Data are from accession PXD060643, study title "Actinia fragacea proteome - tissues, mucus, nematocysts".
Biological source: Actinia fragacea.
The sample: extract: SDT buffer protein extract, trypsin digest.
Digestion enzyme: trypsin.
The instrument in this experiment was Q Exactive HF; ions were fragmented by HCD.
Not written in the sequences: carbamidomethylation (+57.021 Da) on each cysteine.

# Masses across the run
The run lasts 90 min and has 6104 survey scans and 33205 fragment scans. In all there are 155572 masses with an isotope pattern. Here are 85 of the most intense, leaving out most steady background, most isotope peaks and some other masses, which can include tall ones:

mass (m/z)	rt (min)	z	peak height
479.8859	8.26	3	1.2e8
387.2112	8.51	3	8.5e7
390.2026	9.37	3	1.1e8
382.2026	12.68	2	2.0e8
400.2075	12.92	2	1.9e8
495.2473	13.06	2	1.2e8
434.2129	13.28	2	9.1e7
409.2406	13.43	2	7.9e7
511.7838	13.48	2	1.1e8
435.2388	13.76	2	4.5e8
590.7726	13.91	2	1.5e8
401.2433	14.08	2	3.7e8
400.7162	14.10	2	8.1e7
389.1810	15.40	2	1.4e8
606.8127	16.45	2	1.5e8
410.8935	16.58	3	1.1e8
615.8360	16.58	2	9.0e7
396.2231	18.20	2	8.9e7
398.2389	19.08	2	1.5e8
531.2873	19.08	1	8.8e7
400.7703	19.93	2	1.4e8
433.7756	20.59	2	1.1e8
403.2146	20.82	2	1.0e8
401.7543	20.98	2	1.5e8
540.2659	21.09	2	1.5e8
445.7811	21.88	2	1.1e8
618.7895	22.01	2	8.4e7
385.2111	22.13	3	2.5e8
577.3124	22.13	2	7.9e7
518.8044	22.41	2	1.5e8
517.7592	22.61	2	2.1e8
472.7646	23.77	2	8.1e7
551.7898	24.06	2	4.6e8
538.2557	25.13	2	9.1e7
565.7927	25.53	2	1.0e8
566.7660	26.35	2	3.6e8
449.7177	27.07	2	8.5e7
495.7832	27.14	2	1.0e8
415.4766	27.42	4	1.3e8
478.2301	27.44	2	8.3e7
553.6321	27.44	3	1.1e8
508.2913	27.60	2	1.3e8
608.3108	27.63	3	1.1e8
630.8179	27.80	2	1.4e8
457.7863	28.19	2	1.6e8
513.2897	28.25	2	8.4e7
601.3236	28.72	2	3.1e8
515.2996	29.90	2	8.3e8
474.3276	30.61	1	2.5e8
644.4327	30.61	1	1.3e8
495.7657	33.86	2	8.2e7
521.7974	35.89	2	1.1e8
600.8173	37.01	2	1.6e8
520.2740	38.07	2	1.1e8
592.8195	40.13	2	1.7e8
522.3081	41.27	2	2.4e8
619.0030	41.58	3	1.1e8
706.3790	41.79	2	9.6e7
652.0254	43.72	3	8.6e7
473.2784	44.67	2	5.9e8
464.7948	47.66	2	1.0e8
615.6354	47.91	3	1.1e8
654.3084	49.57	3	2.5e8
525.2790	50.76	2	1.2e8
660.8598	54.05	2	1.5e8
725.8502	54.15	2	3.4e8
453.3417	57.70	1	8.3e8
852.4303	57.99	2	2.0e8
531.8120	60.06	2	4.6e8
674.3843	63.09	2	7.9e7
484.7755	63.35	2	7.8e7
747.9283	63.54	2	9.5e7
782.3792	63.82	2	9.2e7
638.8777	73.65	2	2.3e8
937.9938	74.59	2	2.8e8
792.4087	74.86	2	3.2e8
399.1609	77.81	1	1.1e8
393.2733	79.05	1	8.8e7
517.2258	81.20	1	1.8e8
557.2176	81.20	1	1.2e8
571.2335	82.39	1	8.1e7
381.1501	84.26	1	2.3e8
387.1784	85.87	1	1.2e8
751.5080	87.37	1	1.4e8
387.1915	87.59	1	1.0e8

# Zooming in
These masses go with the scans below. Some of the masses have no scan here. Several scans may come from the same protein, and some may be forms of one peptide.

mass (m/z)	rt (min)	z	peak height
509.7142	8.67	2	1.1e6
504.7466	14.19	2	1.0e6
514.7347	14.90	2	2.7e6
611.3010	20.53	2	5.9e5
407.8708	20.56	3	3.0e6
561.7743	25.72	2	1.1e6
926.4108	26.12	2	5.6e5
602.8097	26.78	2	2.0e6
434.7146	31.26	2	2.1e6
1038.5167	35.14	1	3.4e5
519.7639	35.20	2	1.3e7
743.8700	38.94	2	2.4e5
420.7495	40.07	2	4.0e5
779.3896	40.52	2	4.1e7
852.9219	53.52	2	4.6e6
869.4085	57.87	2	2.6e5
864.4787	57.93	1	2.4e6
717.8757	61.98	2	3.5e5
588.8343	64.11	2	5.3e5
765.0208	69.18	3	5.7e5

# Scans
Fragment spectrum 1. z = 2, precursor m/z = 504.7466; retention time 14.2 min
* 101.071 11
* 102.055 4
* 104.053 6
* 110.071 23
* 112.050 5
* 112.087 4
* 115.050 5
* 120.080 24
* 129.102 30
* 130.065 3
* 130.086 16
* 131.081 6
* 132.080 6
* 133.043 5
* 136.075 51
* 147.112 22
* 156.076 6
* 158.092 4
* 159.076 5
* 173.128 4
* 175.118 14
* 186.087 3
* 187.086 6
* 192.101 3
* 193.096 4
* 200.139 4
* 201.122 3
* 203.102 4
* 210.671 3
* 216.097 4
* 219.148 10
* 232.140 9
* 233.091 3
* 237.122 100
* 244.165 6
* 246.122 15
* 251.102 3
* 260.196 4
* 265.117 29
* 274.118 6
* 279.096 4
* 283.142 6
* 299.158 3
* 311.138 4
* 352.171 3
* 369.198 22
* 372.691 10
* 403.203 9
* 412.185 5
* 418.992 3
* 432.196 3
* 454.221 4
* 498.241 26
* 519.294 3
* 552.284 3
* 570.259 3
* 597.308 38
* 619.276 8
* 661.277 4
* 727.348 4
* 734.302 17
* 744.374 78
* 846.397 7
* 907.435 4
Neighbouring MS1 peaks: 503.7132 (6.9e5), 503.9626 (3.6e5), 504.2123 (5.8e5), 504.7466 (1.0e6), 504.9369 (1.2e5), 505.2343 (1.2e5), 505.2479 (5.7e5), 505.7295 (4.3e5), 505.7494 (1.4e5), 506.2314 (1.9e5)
Peak identities:
y(1)+	175.118
y(2)+	232.140
y(3)+	369.198
y(4)+	498.241
y(5)+	597.308
y(5)++	299.158
y(6)+	744.374
y(6)++	372.691
y(7)+	907.435
y(7)++	454.221
b(2)+	265.117
b(3)+	412.185
y(1)-NH3+	158.092
y(3)-NH3+	352.171
y(6)-NH3+	727.348
a(2)+	237.122
int(YF-CO)	283.142
int(YF)	311.138
immonium E	102.055
immonium H	110.071
immonium R-NH3	112.087
immonium F	120.080
immonium Y	136.075
What it could be:
#1 TYFVEHGR - very high
Protein: Hatching enzyme-like (LOC116291179, A0A6P8HNG7, Actinia tenebrosa)

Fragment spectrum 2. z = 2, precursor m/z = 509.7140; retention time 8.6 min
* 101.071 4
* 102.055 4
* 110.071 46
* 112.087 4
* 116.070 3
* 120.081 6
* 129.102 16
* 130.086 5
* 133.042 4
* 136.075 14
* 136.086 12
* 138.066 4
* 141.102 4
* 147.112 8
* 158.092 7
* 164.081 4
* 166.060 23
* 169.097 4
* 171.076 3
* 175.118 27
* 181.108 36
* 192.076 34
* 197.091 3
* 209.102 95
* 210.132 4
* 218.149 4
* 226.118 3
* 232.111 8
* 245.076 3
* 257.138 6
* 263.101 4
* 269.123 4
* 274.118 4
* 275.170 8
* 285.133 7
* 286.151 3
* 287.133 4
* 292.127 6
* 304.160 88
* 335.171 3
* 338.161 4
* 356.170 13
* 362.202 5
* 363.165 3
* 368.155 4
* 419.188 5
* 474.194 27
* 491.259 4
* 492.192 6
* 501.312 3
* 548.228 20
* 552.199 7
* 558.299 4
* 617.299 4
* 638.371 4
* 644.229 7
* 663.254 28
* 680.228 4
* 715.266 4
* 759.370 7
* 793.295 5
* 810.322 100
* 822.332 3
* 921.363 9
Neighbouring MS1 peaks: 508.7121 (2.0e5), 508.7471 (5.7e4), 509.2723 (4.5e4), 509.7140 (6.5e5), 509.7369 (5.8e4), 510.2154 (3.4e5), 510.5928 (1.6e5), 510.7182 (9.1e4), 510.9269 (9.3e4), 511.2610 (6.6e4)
Peak identities:
y(1)+	175.118
y(2)+	304.160
y(3)+	419.188
y(4)+	548.228
y(5)+	663.254
y(6)+	810.322
y(7)++	474.194
b(2)+	209.102
b(3)+	356.170
b(6)+	715.266
y(1)-NH3+	158.092
y(2)-H2O+	286.151
y(2)-NH3+	287.133
y(6)-NH3+	793.295
b(3)-H2O+	338.161
a(2)+	181.108
int(DE)	245.076
int(HF-CO)	257.138
int(FD)	263.101
int(HF)	285.133
immonium E	102.055
immonium H	110.071
immonium R-NH3	112.087
immonium F	120.081
What it could be:
#1 AHFDEDER - very high
Protein: Hatching enzyme-like (LOC116291179, A0A6P8HNG7, Actinia tenebrosa)

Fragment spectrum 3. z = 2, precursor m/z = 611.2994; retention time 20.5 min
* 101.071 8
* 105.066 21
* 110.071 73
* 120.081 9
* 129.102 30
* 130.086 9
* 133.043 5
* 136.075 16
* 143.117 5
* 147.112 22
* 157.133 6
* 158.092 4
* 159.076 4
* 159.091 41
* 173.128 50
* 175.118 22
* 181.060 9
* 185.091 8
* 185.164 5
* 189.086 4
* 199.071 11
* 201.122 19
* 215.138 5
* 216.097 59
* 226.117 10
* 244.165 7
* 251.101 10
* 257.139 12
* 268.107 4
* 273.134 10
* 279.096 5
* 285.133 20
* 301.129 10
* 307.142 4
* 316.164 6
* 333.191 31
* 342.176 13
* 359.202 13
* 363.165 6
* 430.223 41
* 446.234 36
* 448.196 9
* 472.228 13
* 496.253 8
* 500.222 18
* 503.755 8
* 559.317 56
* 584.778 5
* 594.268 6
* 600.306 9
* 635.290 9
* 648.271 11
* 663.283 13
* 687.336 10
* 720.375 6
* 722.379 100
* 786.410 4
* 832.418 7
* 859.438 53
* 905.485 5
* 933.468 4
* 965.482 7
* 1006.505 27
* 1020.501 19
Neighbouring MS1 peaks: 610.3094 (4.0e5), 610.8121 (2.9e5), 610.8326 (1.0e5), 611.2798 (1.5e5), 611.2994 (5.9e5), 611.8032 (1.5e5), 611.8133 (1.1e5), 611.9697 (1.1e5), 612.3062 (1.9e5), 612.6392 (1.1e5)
Peak identities:
y(1)+	175.118
y(3)+	359.202
y(4)+	446.234
y(5)+	559.317
y(6)+	722.379
y(7)+	859.438
y(7)++	430.223
y(8)+	1006.505
y(8)++	503.755
b(2)+	216.097
b(3)+	363.165
b(4)+	500.222
b(5)+	663.283
y(1)-NH3+	158.092
y(3)-NH3+	342.176
b(2)-NH3+	199.071
a(4)+	472.228
a(5)+	635.290
int(IS-CO)	173.128
int(SP)	185.091
int(IS)	201.122
int(FH-CO)	257.139
int(HY-CO)	273.134
int(FH)	285.133
int(HY)	301.129
int(FHY)	448.196
immonium Q	101.071
immonium H	110.071
immonium F	120.081
immonium Y	136.075
What it could be:
#1 SQFHYISPSR - very high
Protein: Hatching enzyme-like (LOC116291179, A0A6P8HNG7, Actinia tenebrosa)

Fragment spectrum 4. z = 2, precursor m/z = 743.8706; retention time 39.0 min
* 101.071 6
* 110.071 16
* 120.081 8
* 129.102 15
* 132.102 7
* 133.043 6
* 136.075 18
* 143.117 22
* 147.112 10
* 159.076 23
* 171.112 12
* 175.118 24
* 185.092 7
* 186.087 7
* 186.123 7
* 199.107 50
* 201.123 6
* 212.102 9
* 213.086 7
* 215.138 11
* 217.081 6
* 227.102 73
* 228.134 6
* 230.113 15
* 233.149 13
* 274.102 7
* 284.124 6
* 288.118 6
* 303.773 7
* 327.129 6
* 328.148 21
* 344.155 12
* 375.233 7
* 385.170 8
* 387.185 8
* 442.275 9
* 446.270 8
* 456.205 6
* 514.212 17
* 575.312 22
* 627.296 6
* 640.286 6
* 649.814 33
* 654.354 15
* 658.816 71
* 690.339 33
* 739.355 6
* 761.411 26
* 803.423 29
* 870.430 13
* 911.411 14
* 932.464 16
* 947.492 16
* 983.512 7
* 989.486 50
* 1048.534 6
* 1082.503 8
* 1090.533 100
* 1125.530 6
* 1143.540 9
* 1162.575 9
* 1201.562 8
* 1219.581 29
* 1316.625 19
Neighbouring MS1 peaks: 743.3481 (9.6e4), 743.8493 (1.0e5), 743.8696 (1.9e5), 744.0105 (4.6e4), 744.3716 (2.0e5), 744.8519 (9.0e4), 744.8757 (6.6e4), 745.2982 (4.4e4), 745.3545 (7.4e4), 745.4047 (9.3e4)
Peak identities:
y(1)+	175.118
y(3)+	375.233
y(4)+	446.270
y(5)+	575.312
y(6)+	690.339
y(7)+	803.423
y(8)+	932.464
y(9)+	989.486
y(10)+	1090.533
y(11)+	1219.581
y(12)+	1316.625
y(12)++	658.816
b(2)+	171.112
y(11)-H2O+	1201.562
y(12)-H2O++	649.814
a(2)+	143.117
int(TG)	159.076
int(PE-CO)	199.107
int(TV)	201.123
int(PE)	227.102
int(ETG)	288.118
int(PET)	328.148
int(PETG)	385.170
int(PETGE)	514.212
int(PETGEI)	627.296
What it could be:
#1 GLPETGEIDEATVR - very high
Protein: Hatching enzyme-like (LOC116291179, A0A6P8HNG7, Actinia tenebrosa)

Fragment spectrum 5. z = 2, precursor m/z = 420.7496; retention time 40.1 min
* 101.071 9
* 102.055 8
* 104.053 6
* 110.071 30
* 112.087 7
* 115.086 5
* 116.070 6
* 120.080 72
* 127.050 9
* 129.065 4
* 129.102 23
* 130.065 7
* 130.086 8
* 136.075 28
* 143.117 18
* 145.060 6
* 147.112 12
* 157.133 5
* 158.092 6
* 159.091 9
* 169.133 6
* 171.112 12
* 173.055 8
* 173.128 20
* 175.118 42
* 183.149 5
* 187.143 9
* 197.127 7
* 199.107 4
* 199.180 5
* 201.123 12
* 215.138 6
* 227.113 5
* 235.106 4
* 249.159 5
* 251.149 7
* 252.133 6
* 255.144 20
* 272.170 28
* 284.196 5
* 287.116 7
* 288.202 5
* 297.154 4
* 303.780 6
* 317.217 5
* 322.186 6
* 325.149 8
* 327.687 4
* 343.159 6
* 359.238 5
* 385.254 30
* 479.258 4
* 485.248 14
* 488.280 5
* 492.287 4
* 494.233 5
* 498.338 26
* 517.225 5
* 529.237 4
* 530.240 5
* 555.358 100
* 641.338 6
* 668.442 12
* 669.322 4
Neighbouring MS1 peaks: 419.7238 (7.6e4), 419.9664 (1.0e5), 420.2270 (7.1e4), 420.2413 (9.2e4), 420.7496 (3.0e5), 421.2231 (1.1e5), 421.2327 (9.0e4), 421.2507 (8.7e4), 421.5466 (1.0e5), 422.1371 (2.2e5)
Peak identities:
y(1)+	175.118
y(2)+	272.170
y(3)+	385.254
y(4)+	498.338
y(5)+	555.358
y(6)+	668.442
b(2)+	173.055
b(4)+	343.159
y(1)-NH3+	158.092
y(2)-NH3+	255.144
b(4)-H2O+	325.149
a(2)+	145.060
int(LGL)	284.196
immonium R-NH3	112.087
What it could be:
#1 GDLGLLPR - very high
Protein: Sacsin-like (LOC116289348, A0A6P8H6S7, Actinia tenebrosa)

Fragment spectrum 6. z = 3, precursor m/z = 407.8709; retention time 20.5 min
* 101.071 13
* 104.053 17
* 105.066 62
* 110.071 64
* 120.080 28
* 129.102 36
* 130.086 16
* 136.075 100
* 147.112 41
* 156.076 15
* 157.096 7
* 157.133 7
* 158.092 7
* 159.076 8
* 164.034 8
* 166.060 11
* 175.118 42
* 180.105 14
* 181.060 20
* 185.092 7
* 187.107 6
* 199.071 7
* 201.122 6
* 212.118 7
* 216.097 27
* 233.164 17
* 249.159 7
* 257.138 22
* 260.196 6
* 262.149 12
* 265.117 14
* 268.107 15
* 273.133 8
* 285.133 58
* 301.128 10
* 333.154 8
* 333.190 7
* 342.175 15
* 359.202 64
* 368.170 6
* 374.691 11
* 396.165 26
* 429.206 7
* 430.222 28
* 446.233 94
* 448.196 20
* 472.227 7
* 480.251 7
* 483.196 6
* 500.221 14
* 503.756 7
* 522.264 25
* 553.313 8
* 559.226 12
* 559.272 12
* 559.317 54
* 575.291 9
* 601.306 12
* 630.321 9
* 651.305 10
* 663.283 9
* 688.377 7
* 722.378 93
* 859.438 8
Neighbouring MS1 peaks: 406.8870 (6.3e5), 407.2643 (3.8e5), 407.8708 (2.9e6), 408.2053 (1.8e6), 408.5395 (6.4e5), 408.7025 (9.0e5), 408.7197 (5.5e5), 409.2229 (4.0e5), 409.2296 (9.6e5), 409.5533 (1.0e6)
Same neutral mass as scan 3, in a different charge state and at about the same time. Recurring here: that scan's y(1)+, y(3)+, y(4)+, y(5)+, y(6)+, y(7)+, y(7)++ and y(8)++.
Peak identities:
y(1)+	175.118
y(2)+	262.149
y(3)+	359.202
y(3)++	180.105
y(4)+	446.233
y(5)+	559.317
y(6)+	722.378
y(7)+	859.438
y(7)++	430.222
y(8)++	503.756
b(2)+	216.097
b(4)+	500.221
b(5)+	663.283
y(1)-NH3+	158.092
y(3)-NH3+	342.175
y(4)-NH3+	429.206
y(9)-NH3++	559.272
b(2)-NH3+	199.071
b(4)-NH3+	483.196
a(4)+	472.227
int(SP-CO)	157.096
int(SP)	185.092
int(IS)	201.122
int(FH-CO)	257.138
int(HY-CO)	273.133
int(FH)	285.133
int(HY)	301.128
int(FHY)	448.196
immonium Q	101.071
immonium H	110.071
immonium F	120.080
immonium Y	136.075
What it could be:
#1 SQFHYISPSR - very high
Protein: Hatching enzyme-like (LOC116291179, A0A6P8HNG7, Actinia tenebrosa)

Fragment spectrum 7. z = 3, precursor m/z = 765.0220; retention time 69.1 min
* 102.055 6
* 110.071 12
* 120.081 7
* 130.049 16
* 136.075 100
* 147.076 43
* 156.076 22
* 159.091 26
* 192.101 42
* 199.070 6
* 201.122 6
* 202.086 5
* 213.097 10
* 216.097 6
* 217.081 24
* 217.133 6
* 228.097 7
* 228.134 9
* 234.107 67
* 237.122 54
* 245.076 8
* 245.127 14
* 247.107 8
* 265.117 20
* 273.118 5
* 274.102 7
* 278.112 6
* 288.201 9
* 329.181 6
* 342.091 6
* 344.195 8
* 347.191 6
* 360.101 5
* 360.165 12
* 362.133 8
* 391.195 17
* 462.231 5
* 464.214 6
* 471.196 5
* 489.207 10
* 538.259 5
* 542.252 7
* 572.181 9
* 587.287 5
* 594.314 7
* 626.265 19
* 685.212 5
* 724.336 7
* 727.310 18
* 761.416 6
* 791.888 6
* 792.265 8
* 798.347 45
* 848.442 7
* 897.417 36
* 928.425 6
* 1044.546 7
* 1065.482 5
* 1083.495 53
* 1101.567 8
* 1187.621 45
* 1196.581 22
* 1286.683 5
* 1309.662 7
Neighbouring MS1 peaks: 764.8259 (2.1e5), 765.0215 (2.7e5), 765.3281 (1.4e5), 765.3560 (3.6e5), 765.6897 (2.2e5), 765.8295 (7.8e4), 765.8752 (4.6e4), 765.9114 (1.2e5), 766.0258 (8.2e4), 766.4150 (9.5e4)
Peak identities:
y(1)+	156.076
y(2)+	213.097
y(3)+	360.165
y(4)+	489.207
y(5)+	626.265
y(6)+	727.310
y(7)+	798.347
y(8)+	897.417
y(9)+	1083.495
y(9)++	542.252
y(10)+	1196.581
y(11)+	1309.662
b(2)+	265.117
y(4)-H2O+	471.196
b(2)-H2O+	247.107
b(3)-H2O+	362.133
a(2)+	237.122
int(TD-H2O)	199.070
int(TN)	216.097
int(TD)	217.081
int(NL)	228.134
int(GTN)	273.118
int(TDG)	274.102
int(TNL)	329.181
immonium E	102.055
immonium H	110.071
immonium F	120.081
immonium Y	136.075
immonium W	159.091
What it could be:
#1 YTDGTSSGTNLLWVATHEFGH - very high
Protein: Hatching enzyme-like (LOC116291179, A0A6P8HNG7, Actinia tenebrosa)

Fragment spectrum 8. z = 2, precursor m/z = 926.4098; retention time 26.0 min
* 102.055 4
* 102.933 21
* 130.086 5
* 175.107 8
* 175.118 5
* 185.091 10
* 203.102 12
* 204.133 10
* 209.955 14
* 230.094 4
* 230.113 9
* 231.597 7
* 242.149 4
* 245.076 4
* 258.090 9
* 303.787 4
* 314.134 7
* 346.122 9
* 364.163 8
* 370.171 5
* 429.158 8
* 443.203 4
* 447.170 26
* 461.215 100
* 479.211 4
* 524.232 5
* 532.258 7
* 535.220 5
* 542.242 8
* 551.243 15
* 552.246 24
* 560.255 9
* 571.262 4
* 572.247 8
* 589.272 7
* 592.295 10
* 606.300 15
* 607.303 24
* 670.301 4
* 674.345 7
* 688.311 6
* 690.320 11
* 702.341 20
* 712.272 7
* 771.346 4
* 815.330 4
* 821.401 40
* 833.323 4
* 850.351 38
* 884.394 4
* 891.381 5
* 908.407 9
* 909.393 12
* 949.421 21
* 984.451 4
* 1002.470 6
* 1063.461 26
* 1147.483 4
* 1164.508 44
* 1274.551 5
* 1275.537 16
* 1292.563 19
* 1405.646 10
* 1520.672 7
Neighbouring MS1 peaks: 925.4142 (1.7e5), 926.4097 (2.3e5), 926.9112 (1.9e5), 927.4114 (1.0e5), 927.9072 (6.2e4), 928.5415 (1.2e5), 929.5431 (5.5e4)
Peak identities:
y(2)+	204.133
y(3)+	364.163
y(4)+	461.215
y(5)+	589.272
y(6)+	690.320
y(7)+	850.351
y(8)+	949.421
y(9)+	1063.461
y(10)+	1164.508
y(11)+	1292.563
y(12)+	1405.646
y(13)+	1520.672
b(2)+	203.102
b(4)+	447.170
b(5)+	560.255
b(6)+	688.311
b(9)+	1002.470
y(1)-NH3+	130.086
y(4)-H2O+	443.203
y(5)-NH3+	572.247
y(7)-NH3+	833.323
y(10)-NH3+	1147.483
y(11)-H2O+	1274.551
y(11)-NH3+	1275.537
b(2)-H2O+	185.091
b(3)-H2O+	314.134
b(4)-H2O+	429.158
b(5)-H2O+	542.242
b(6)-H2O+	670.301
b(7)-H2O+	771.346
b(9)-H2O+	984.451
a(2)+	175.107
a(5)+	532.258
int(PC-CO)	230.094
int(QT)	230.113
int(LQ)	242.149
int(ED)	245.076
int(PC)	258.090
int(TED)	346.122
immonium E	102.055
What it could be:
#1 TTEDLQTNVCTQPCGK - very high
Protein: Arsenite methyltransferase (LOC116304912, A0A6P8IX11, Actinia tenebrosa)

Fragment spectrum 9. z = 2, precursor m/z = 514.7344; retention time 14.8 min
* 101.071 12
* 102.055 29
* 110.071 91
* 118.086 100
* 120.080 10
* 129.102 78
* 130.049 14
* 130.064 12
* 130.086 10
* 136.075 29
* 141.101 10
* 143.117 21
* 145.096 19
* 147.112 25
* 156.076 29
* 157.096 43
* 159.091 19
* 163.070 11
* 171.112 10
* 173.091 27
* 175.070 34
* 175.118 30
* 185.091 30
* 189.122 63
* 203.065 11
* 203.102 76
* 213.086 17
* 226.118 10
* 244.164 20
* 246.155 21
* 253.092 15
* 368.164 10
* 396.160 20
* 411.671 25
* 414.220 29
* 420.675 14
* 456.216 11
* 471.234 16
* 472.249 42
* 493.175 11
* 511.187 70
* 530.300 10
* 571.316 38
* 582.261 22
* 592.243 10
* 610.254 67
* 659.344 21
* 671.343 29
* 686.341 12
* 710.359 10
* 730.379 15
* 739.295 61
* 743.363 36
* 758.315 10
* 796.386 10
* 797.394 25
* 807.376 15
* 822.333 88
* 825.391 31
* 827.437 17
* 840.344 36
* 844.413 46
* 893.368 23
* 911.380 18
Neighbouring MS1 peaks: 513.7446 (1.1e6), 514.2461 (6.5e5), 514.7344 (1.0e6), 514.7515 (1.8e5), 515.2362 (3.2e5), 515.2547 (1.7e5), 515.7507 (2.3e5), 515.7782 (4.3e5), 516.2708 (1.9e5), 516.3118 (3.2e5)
Peak identities:
y(1)+	118.086
y(2)+	189.122
b(4)+	396.160
b(5)+	511.187
b(6)+	610.254
b(7)+	739.295
b(8)+	840.344
b(8)++	420.675
b(9)+	911.380
y(2)-H2O+	171.112
b(5)-H2O+	493.175
b(6)-H2O+	592.243
b(8)-H2O+	822.333
b(8)-H2O++	411.671
b(9)-H2O+	893.368
a(4)+	368.164
a(6)+	582.261
immonium E	102.055
immonium H	110.071
What it could be:
#1 SGNHDVETAV - very high
Protein: Hatching enzyme-like (LOC116291179, A0A6P8HNG7, Actinia tenebrosa)

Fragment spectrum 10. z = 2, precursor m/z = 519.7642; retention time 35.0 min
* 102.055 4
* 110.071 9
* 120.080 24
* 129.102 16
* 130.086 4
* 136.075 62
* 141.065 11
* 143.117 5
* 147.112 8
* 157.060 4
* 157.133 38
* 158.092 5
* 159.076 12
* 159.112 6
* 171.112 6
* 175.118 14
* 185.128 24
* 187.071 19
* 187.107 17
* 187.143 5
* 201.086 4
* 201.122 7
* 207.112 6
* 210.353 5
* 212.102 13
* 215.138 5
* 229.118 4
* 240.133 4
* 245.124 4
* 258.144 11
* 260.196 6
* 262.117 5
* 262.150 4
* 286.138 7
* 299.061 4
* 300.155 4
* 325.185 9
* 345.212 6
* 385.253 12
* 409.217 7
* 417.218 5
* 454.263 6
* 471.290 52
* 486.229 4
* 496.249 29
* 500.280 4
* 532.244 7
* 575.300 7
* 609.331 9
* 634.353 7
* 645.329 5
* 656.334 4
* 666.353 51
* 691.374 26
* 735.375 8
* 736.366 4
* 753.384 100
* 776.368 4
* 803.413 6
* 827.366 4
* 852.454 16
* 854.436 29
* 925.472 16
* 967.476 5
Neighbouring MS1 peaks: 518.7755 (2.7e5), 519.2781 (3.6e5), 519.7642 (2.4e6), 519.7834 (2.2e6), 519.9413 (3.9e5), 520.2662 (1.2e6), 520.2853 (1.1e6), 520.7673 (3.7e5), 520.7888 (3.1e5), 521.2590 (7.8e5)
Peak identities:
y(1)+	175.118
y(2)+	262.150
y(3)+	409.217
y(4)+	496.249
y(5)+	609.331
y(6)+	666.353
y(7)+	753.384
y(8)+	852.454
y(9)+	967.476
b(2)+	187.071
b(3)+	286.138
y(1)-NH3+	158.092
y(2)-NH3+	245.124
y(7)-H2O+	735.375
y(7)-NH3+	736.366
a(2)+	159.076
a(3)+	258.144
immonium F	120.080
What it could be:
#1 ADVSGLSFSR - very high
Protein: Hatching enzyme-like (LOC116291179, A0A6P8HNG7, Actinia tenebrosa)

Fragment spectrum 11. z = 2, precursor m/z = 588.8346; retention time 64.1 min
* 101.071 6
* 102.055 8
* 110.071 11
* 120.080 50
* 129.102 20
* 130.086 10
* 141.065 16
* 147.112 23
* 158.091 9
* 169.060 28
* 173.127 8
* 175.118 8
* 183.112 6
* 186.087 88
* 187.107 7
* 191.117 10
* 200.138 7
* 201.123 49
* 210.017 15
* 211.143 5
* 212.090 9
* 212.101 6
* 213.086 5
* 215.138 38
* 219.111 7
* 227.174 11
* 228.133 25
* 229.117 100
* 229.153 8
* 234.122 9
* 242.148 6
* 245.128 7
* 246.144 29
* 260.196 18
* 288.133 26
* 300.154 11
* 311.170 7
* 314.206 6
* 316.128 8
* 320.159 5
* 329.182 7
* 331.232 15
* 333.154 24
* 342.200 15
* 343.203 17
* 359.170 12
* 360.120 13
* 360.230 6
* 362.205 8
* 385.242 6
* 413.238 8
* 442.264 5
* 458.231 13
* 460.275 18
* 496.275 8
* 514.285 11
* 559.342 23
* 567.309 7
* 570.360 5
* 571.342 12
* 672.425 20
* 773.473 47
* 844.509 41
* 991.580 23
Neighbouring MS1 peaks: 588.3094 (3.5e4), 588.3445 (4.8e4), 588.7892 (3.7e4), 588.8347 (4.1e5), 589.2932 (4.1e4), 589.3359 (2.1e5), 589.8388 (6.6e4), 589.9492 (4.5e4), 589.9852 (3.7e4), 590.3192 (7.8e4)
Peak identities:
y(1)+	147.112
y(2)+	260.196
y(3)+	331.232
y(4)+	460.275
y(5)+	559.342
y(6)+	672.425
y(7)+	773.473
y(8)+	844.509
y(9)+	991.580
b(2)+	186.087
b(3)+	333.154
y(1)-H2O+	129.102
y(1)-NH3+	130.086
y(3)-NH3+	314.206
y(4)-H2O+	442.264
b(2)-NH3+	169.060
b(3)-NH3+	316.128
a(2)+	158.091
int(FA-CO)	191.117
int(VE-CO)	201.123
int(TL)	215.138
int(FA)	219.111
int(VE)	229.117
int(VEA)	300.154
int(FAT)	320.159
int(LVE)	342.200
int(ATLV)	385.242
int(LVEA)	413.238
immonium E	102.055
immonium F	120.080
What it could be:
#1 ANFATLVEAIK - very high
Protein: FACT complex subunit (LOC116303973, A0A6P8IT75, Actinia tenebrosa)

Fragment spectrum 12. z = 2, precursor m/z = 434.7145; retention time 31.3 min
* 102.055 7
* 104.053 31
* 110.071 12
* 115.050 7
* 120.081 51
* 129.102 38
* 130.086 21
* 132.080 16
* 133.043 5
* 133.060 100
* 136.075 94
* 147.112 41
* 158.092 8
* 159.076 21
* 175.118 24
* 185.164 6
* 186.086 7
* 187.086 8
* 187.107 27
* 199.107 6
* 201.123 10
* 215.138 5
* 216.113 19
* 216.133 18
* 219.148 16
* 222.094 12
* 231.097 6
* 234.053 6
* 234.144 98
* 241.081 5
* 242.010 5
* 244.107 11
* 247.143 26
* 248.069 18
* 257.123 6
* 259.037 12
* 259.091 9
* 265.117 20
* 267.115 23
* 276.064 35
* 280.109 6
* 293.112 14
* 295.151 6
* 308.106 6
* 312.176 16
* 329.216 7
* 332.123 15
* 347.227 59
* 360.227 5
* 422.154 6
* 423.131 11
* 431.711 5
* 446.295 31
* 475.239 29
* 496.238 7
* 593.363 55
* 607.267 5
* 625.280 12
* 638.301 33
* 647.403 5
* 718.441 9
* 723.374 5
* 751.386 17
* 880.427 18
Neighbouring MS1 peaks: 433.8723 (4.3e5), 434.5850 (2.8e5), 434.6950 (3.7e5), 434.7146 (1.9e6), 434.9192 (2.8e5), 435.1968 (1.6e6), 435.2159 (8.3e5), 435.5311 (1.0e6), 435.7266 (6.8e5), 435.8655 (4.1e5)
Peak identities:
y(1)+	147.112
y(2)+	234.144
y(3)+	347.227
y(4)+	446.295
y(5)+	593.363
b(2)+	276.064
b(3)+	423.131
y(1)-H2O+	129.102
y(1)-NH3+	130.086
y(2)-H2O+	216.133
y(3)-H2O+	329.216
y(4)-NH3++	215.138
a(2)+	248.069
int(FVL)	360.227
immonium F	120.081
immonium C(cam)	133.043
What it could be:
#1 DCFVLSK - very high
Protein: Arsenite methyltransferase (LOC116304912, A0A6P8IX11, Actinia tenebrosa)

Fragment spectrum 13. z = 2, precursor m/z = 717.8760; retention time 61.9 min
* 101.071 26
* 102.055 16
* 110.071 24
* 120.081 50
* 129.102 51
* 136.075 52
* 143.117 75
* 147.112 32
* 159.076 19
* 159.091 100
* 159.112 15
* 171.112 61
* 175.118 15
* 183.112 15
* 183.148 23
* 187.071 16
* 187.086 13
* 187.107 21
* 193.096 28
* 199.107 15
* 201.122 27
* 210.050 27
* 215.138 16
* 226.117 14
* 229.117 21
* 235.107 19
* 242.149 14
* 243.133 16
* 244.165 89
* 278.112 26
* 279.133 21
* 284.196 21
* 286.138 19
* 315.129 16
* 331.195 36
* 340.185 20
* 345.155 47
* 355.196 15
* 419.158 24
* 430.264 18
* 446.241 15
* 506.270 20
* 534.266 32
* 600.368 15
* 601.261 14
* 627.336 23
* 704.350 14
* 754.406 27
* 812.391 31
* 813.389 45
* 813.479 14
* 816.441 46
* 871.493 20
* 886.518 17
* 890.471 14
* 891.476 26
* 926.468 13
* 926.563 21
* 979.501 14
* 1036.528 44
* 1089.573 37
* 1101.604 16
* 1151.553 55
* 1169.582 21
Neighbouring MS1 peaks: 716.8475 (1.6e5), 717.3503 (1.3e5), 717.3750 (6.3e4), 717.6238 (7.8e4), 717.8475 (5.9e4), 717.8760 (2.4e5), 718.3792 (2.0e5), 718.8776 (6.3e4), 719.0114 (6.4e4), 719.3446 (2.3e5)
Peak identities:
y(1)+	147.112
y(2)+	244.165
y(4)+	430.264
y(6)+	600.368
y(8)+	816.441
y(9)+	979.501
y(10)+	1036.528
y(11)+	1151.553
b(2)+	171.112
b(3)+	284.196
y(1)-H2O+	129.102
a(2)+	143.117
int(LDG)	286.138
immonium Y	136.075
What it could be:
#1 GLLDGYTDGLSVPK - very high
Protein: Sacsin-like (LOC116289348, A0A6P8H6S7, Actinia tenebrosa)

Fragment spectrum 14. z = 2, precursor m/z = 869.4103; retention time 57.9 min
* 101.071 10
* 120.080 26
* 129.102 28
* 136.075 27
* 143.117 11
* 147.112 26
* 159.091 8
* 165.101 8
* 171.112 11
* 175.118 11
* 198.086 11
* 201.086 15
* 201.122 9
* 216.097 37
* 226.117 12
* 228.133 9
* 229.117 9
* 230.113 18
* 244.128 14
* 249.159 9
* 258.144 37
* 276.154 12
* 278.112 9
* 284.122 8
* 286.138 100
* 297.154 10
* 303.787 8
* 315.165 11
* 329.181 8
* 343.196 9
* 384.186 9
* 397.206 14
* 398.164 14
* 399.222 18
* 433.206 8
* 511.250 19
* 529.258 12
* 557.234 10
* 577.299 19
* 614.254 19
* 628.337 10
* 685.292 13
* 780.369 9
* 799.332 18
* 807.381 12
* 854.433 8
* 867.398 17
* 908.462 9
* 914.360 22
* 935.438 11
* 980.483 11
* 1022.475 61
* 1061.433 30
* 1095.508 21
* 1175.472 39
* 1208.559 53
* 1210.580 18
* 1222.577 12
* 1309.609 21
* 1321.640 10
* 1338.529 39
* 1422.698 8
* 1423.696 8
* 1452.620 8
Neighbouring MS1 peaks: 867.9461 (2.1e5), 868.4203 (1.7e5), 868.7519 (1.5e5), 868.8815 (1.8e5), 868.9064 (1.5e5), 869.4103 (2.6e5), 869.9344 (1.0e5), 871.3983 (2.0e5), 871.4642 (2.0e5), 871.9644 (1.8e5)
Peak identities:
y(1)+	147.112
y(6)+	780.369
y(7)+	867.398
y(8)+	980.483
y(9)+	1095.508
b(2)+	229.117
b(3)+	286.138
y(1)-H2O+	129.102
a(2)+	201.122
a(3)+	258.144
int(QLT)	343.196
immonium Q	101.071
What it could be:
#1 IDGNELDLSMCQLTK as its M+1 isotope - high
Protein: Leucine-rich repeat-containing protein 59-like (LOC116300275, A0A6P8IE77, Actinia tenebrosa)

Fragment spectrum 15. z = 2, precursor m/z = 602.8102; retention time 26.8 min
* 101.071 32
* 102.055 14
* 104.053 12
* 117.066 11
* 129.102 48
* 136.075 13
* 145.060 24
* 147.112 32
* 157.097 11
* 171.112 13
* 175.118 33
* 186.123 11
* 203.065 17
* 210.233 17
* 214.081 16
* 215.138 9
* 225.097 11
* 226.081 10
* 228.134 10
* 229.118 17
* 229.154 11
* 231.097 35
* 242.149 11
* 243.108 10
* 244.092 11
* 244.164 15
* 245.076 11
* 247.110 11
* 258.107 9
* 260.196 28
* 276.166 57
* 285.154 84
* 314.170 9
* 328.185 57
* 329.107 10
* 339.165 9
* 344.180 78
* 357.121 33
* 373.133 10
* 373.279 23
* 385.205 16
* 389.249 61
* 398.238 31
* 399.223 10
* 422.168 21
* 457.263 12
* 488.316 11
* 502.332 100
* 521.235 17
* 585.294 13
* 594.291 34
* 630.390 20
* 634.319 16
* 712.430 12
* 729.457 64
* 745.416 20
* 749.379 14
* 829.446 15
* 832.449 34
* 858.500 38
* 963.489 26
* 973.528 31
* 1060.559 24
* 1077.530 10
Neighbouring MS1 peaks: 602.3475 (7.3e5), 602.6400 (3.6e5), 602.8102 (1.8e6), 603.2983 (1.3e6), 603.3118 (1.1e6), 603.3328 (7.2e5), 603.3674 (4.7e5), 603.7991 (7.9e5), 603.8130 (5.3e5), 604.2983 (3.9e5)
Peak identities:
y(1)+	175.118
y(2)+	276.166
y(3)+	389.249
y(4)+	502.332
y(6)+	729.457
y(7)+	858.500
y(8)+	973.528
y(9)+	1060.559
b(2)+	145.060
y(6)-NH3+	712.430
b(3)-H2O+	214.081
b(4)-H2O+	329.107
a(2)+	117.066
prec-NH3++	594.291
int(DEQ)	373.133
immonium Q	101.071
immonium E	102.055
What it could be:
#1 GSSDEQVLITR - very high
Protein: F-actin-capping protein subunit alpha (LOC116307558, A0A6P8JA57, Actinia tenebrosa)

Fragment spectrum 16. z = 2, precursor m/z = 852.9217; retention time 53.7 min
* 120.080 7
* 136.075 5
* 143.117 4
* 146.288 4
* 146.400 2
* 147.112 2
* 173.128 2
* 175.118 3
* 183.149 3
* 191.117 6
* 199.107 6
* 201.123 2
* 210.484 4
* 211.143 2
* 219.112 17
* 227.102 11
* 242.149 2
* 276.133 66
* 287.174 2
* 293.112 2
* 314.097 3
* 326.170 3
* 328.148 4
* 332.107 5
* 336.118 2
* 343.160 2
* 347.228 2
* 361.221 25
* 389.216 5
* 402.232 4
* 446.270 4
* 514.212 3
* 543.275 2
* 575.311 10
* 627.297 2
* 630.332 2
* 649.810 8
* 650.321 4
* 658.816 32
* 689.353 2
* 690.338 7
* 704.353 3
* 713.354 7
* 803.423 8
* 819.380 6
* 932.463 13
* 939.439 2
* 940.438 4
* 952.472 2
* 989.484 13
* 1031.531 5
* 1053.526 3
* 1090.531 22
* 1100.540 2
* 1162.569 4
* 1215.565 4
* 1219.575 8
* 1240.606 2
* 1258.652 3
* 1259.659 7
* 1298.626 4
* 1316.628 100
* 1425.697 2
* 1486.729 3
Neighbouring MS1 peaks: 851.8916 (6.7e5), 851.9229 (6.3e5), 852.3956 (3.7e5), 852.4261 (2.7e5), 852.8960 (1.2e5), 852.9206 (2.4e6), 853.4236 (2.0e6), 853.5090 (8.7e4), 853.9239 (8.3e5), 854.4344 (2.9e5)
Compared with scan 4, the neutral mass is about 218.10 Da heavier. Recurring here: scan 4's y(6)+, y(7)+, y(8)+, y(9)+, y(10)+, y(11)+, y(12)+ and y(12)++. Moved by the same mass: that scan's b(2)+ to 389.216 (b(4)+ here).
Peak identities:
y(1)+	175.118
y(4)+	446.270
y(5)+	575.311
y(6)+	690.338
y(7)+	803.423
y(8)+	932.463
y(9)+	989.484
y(10)+	1090.531
y(11)+	1219.575
y(12)+	1316.628
y(12)++	658.816
y(14)+	1486.729
b(2)+	219.112
b(3)+	276.133
b(4)+	389.216
y(12)-H2O+	1298.626
y(12)-H2O++	649.810
a(2)+	191.117
a(4)+	361.221
int(TV-CO)	173.128
int(LP-CO)	183.149
int(PE-CO)	199.107
int(TV)	201.123
int(LP)	211.143
int(PE)	227.102
int(AGL)	242.149
int(PET)	328.148
int(PETGE)	514.212
int(PETGEI)	627.297
immonium F	120.080
What it could be:
#1 FAGLPETGEIDEATVR - very high
Protein: Hatching enzyme-like (LOC116291179, A0A6P8HNG7, Actinia tenebrosa)

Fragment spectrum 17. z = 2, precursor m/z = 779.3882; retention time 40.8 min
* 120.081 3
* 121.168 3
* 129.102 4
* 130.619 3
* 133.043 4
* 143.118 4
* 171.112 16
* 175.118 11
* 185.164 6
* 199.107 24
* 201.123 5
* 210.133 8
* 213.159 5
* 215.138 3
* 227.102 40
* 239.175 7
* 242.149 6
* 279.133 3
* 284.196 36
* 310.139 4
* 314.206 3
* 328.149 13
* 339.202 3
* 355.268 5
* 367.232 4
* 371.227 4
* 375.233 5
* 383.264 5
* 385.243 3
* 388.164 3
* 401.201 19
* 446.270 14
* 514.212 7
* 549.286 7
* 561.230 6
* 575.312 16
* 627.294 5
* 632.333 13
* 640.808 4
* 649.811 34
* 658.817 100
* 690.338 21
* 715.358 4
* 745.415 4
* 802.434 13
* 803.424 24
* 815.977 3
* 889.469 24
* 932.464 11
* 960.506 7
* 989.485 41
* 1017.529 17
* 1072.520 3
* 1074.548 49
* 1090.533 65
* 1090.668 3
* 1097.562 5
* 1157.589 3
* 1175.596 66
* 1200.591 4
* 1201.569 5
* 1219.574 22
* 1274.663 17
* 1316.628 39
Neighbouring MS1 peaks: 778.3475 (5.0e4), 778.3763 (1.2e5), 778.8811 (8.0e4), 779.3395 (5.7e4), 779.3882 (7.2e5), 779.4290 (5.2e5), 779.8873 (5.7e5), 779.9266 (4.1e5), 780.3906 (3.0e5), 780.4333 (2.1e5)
Relative to scan 4, the neutral mass is about 71.04 Da heavier. The peaks in common include that scan's y(6)+, y(7)+, y(8)+, y(9)+, y(10)+, y(11)+, y(12)+ and y(12)++. Moved by the same mass: that scan's b(2)+ to 242.149 (b(3)+ here).
Peak identities:
y(1)+	175.118
y(3)+	375.233
y(4)+	446.270
y(5)+	575.312
y(6)+	690.338
y(7)+	803.424
y(8)+	932.464
y(9)+	989.485
y(10)+	1090.533
y(11)+	1219.574
y(12)+	1316.628
y(12)++	658.817
y(13)++	715.358
b(3)+	242.149
b(4)+	339.202
y(10)-H2O+	1072.520
y(11)-H2O+	1201.569
y(12)-H2O++	649.811
int(GL-CO)	143.118
int(GL)	171.112
int(PE-CO)	199.107
int(TV)	201.123
int(PE)	227.102
int(PET-H2O)	310.139
int(PET)	328.149
int(TGEI)	401.201
int(PETGE)	514.212
int(PETGEI)	627.294
What it could be:
#1 AGLPETGEIDEATVR - very high
Protein: Hatching enzyme-like (LOC116291179, A0A6P8HNG7, Actinia tenebrosa)

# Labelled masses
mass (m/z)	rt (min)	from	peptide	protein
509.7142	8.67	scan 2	AHFDEDER	Hatching enzyme-like (A0A6P8HNG7)
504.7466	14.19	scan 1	TYFVEHGR	Hatching enzyme-like (A0A6P8HNG7)
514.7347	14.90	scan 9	SGNHDVETAV	Hatching enzyme-like (A0A6P8HNG7)
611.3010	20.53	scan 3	SQFHYISPSR	Hatching enzyme-like (A0A6P8HNG7)
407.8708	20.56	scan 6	SQFHYISPSR	Hatching enzyme-like (A0A6P8HNG7)
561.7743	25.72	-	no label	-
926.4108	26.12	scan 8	TTEDLQTNVCTQPCGK	Arsenite methyltransferase (A0A6P8IX11)
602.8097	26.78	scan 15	GSSDEQVLITR	F-actin-capping protein subunit alpha (A0A6P8JA57)
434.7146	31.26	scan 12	DCFVLSK	Arsenite methyltransferase (A0A6P8IX11)
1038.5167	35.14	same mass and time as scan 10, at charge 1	ADVSGLSFSR	Hatching enzyme-like (A0A6P8HNG7)
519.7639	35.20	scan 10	ADVSGLSFSR	Hatching enzyme-like (A0A6P8HNG7)
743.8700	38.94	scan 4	GLPETGEIDEATVR	Hatching enzyme-like (A0A6P8HNG7)
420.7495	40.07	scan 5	GDLGLLPR	Sacsin-like (A0A6P8H6S7)
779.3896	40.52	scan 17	AGLPETGEIDEATVR	Hatching enzyme-like (A0A6P8HNG7)
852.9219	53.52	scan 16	FAGLPETGEIDEATVR	Hatching enzyme-like (A0A6P8HNG7)
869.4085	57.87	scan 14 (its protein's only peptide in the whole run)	IDGNELDLSMCQLTK as its M+1 isotope	Leucine-rich repeat-containing protein 59-like (A0A6P8IE77) (rests on one peptide)
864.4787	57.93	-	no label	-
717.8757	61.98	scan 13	GLLDGYTDGLSVPK	Sacsin-like (A0A6P8H6S7)
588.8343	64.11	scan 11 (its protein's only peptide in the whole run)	ANFATLVEAIK	FACT complex subunit (A0A6P8IT75) (rests on one peptide)
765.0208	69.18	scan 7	YTDGTSSGTNLLWVATHEFGH	Hatching enzyme-like (A0A6P8HNG7)

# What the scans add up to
- Scans 1, 2, 3, 4, 6, 7, 9, 10, 16 and 17: 9 peptides of Hatching enzyme-like (LOC116291179, A0A6P8HNG7, Actinia tenebrosa). These scans cover residues 30-49, 55-70, 104-111, 130-139 and 187-215 of its 301 residues.
- Scans 5 and 13: 2 peptides of Sacsin-like (LOC116289348, A0A6P8H6S7, Actinia tenebrosa). These scans cover residues 1470-1483 and 2829-2836 of its 4562 residues.
- Scans 8 and 12: 2 peptides of Arsenite methyltransferase (LOC116304912, A0A6P8IX11, Actinia tenebrosa). These scans cover residues 30-45 and 91-97 of its 373 residues.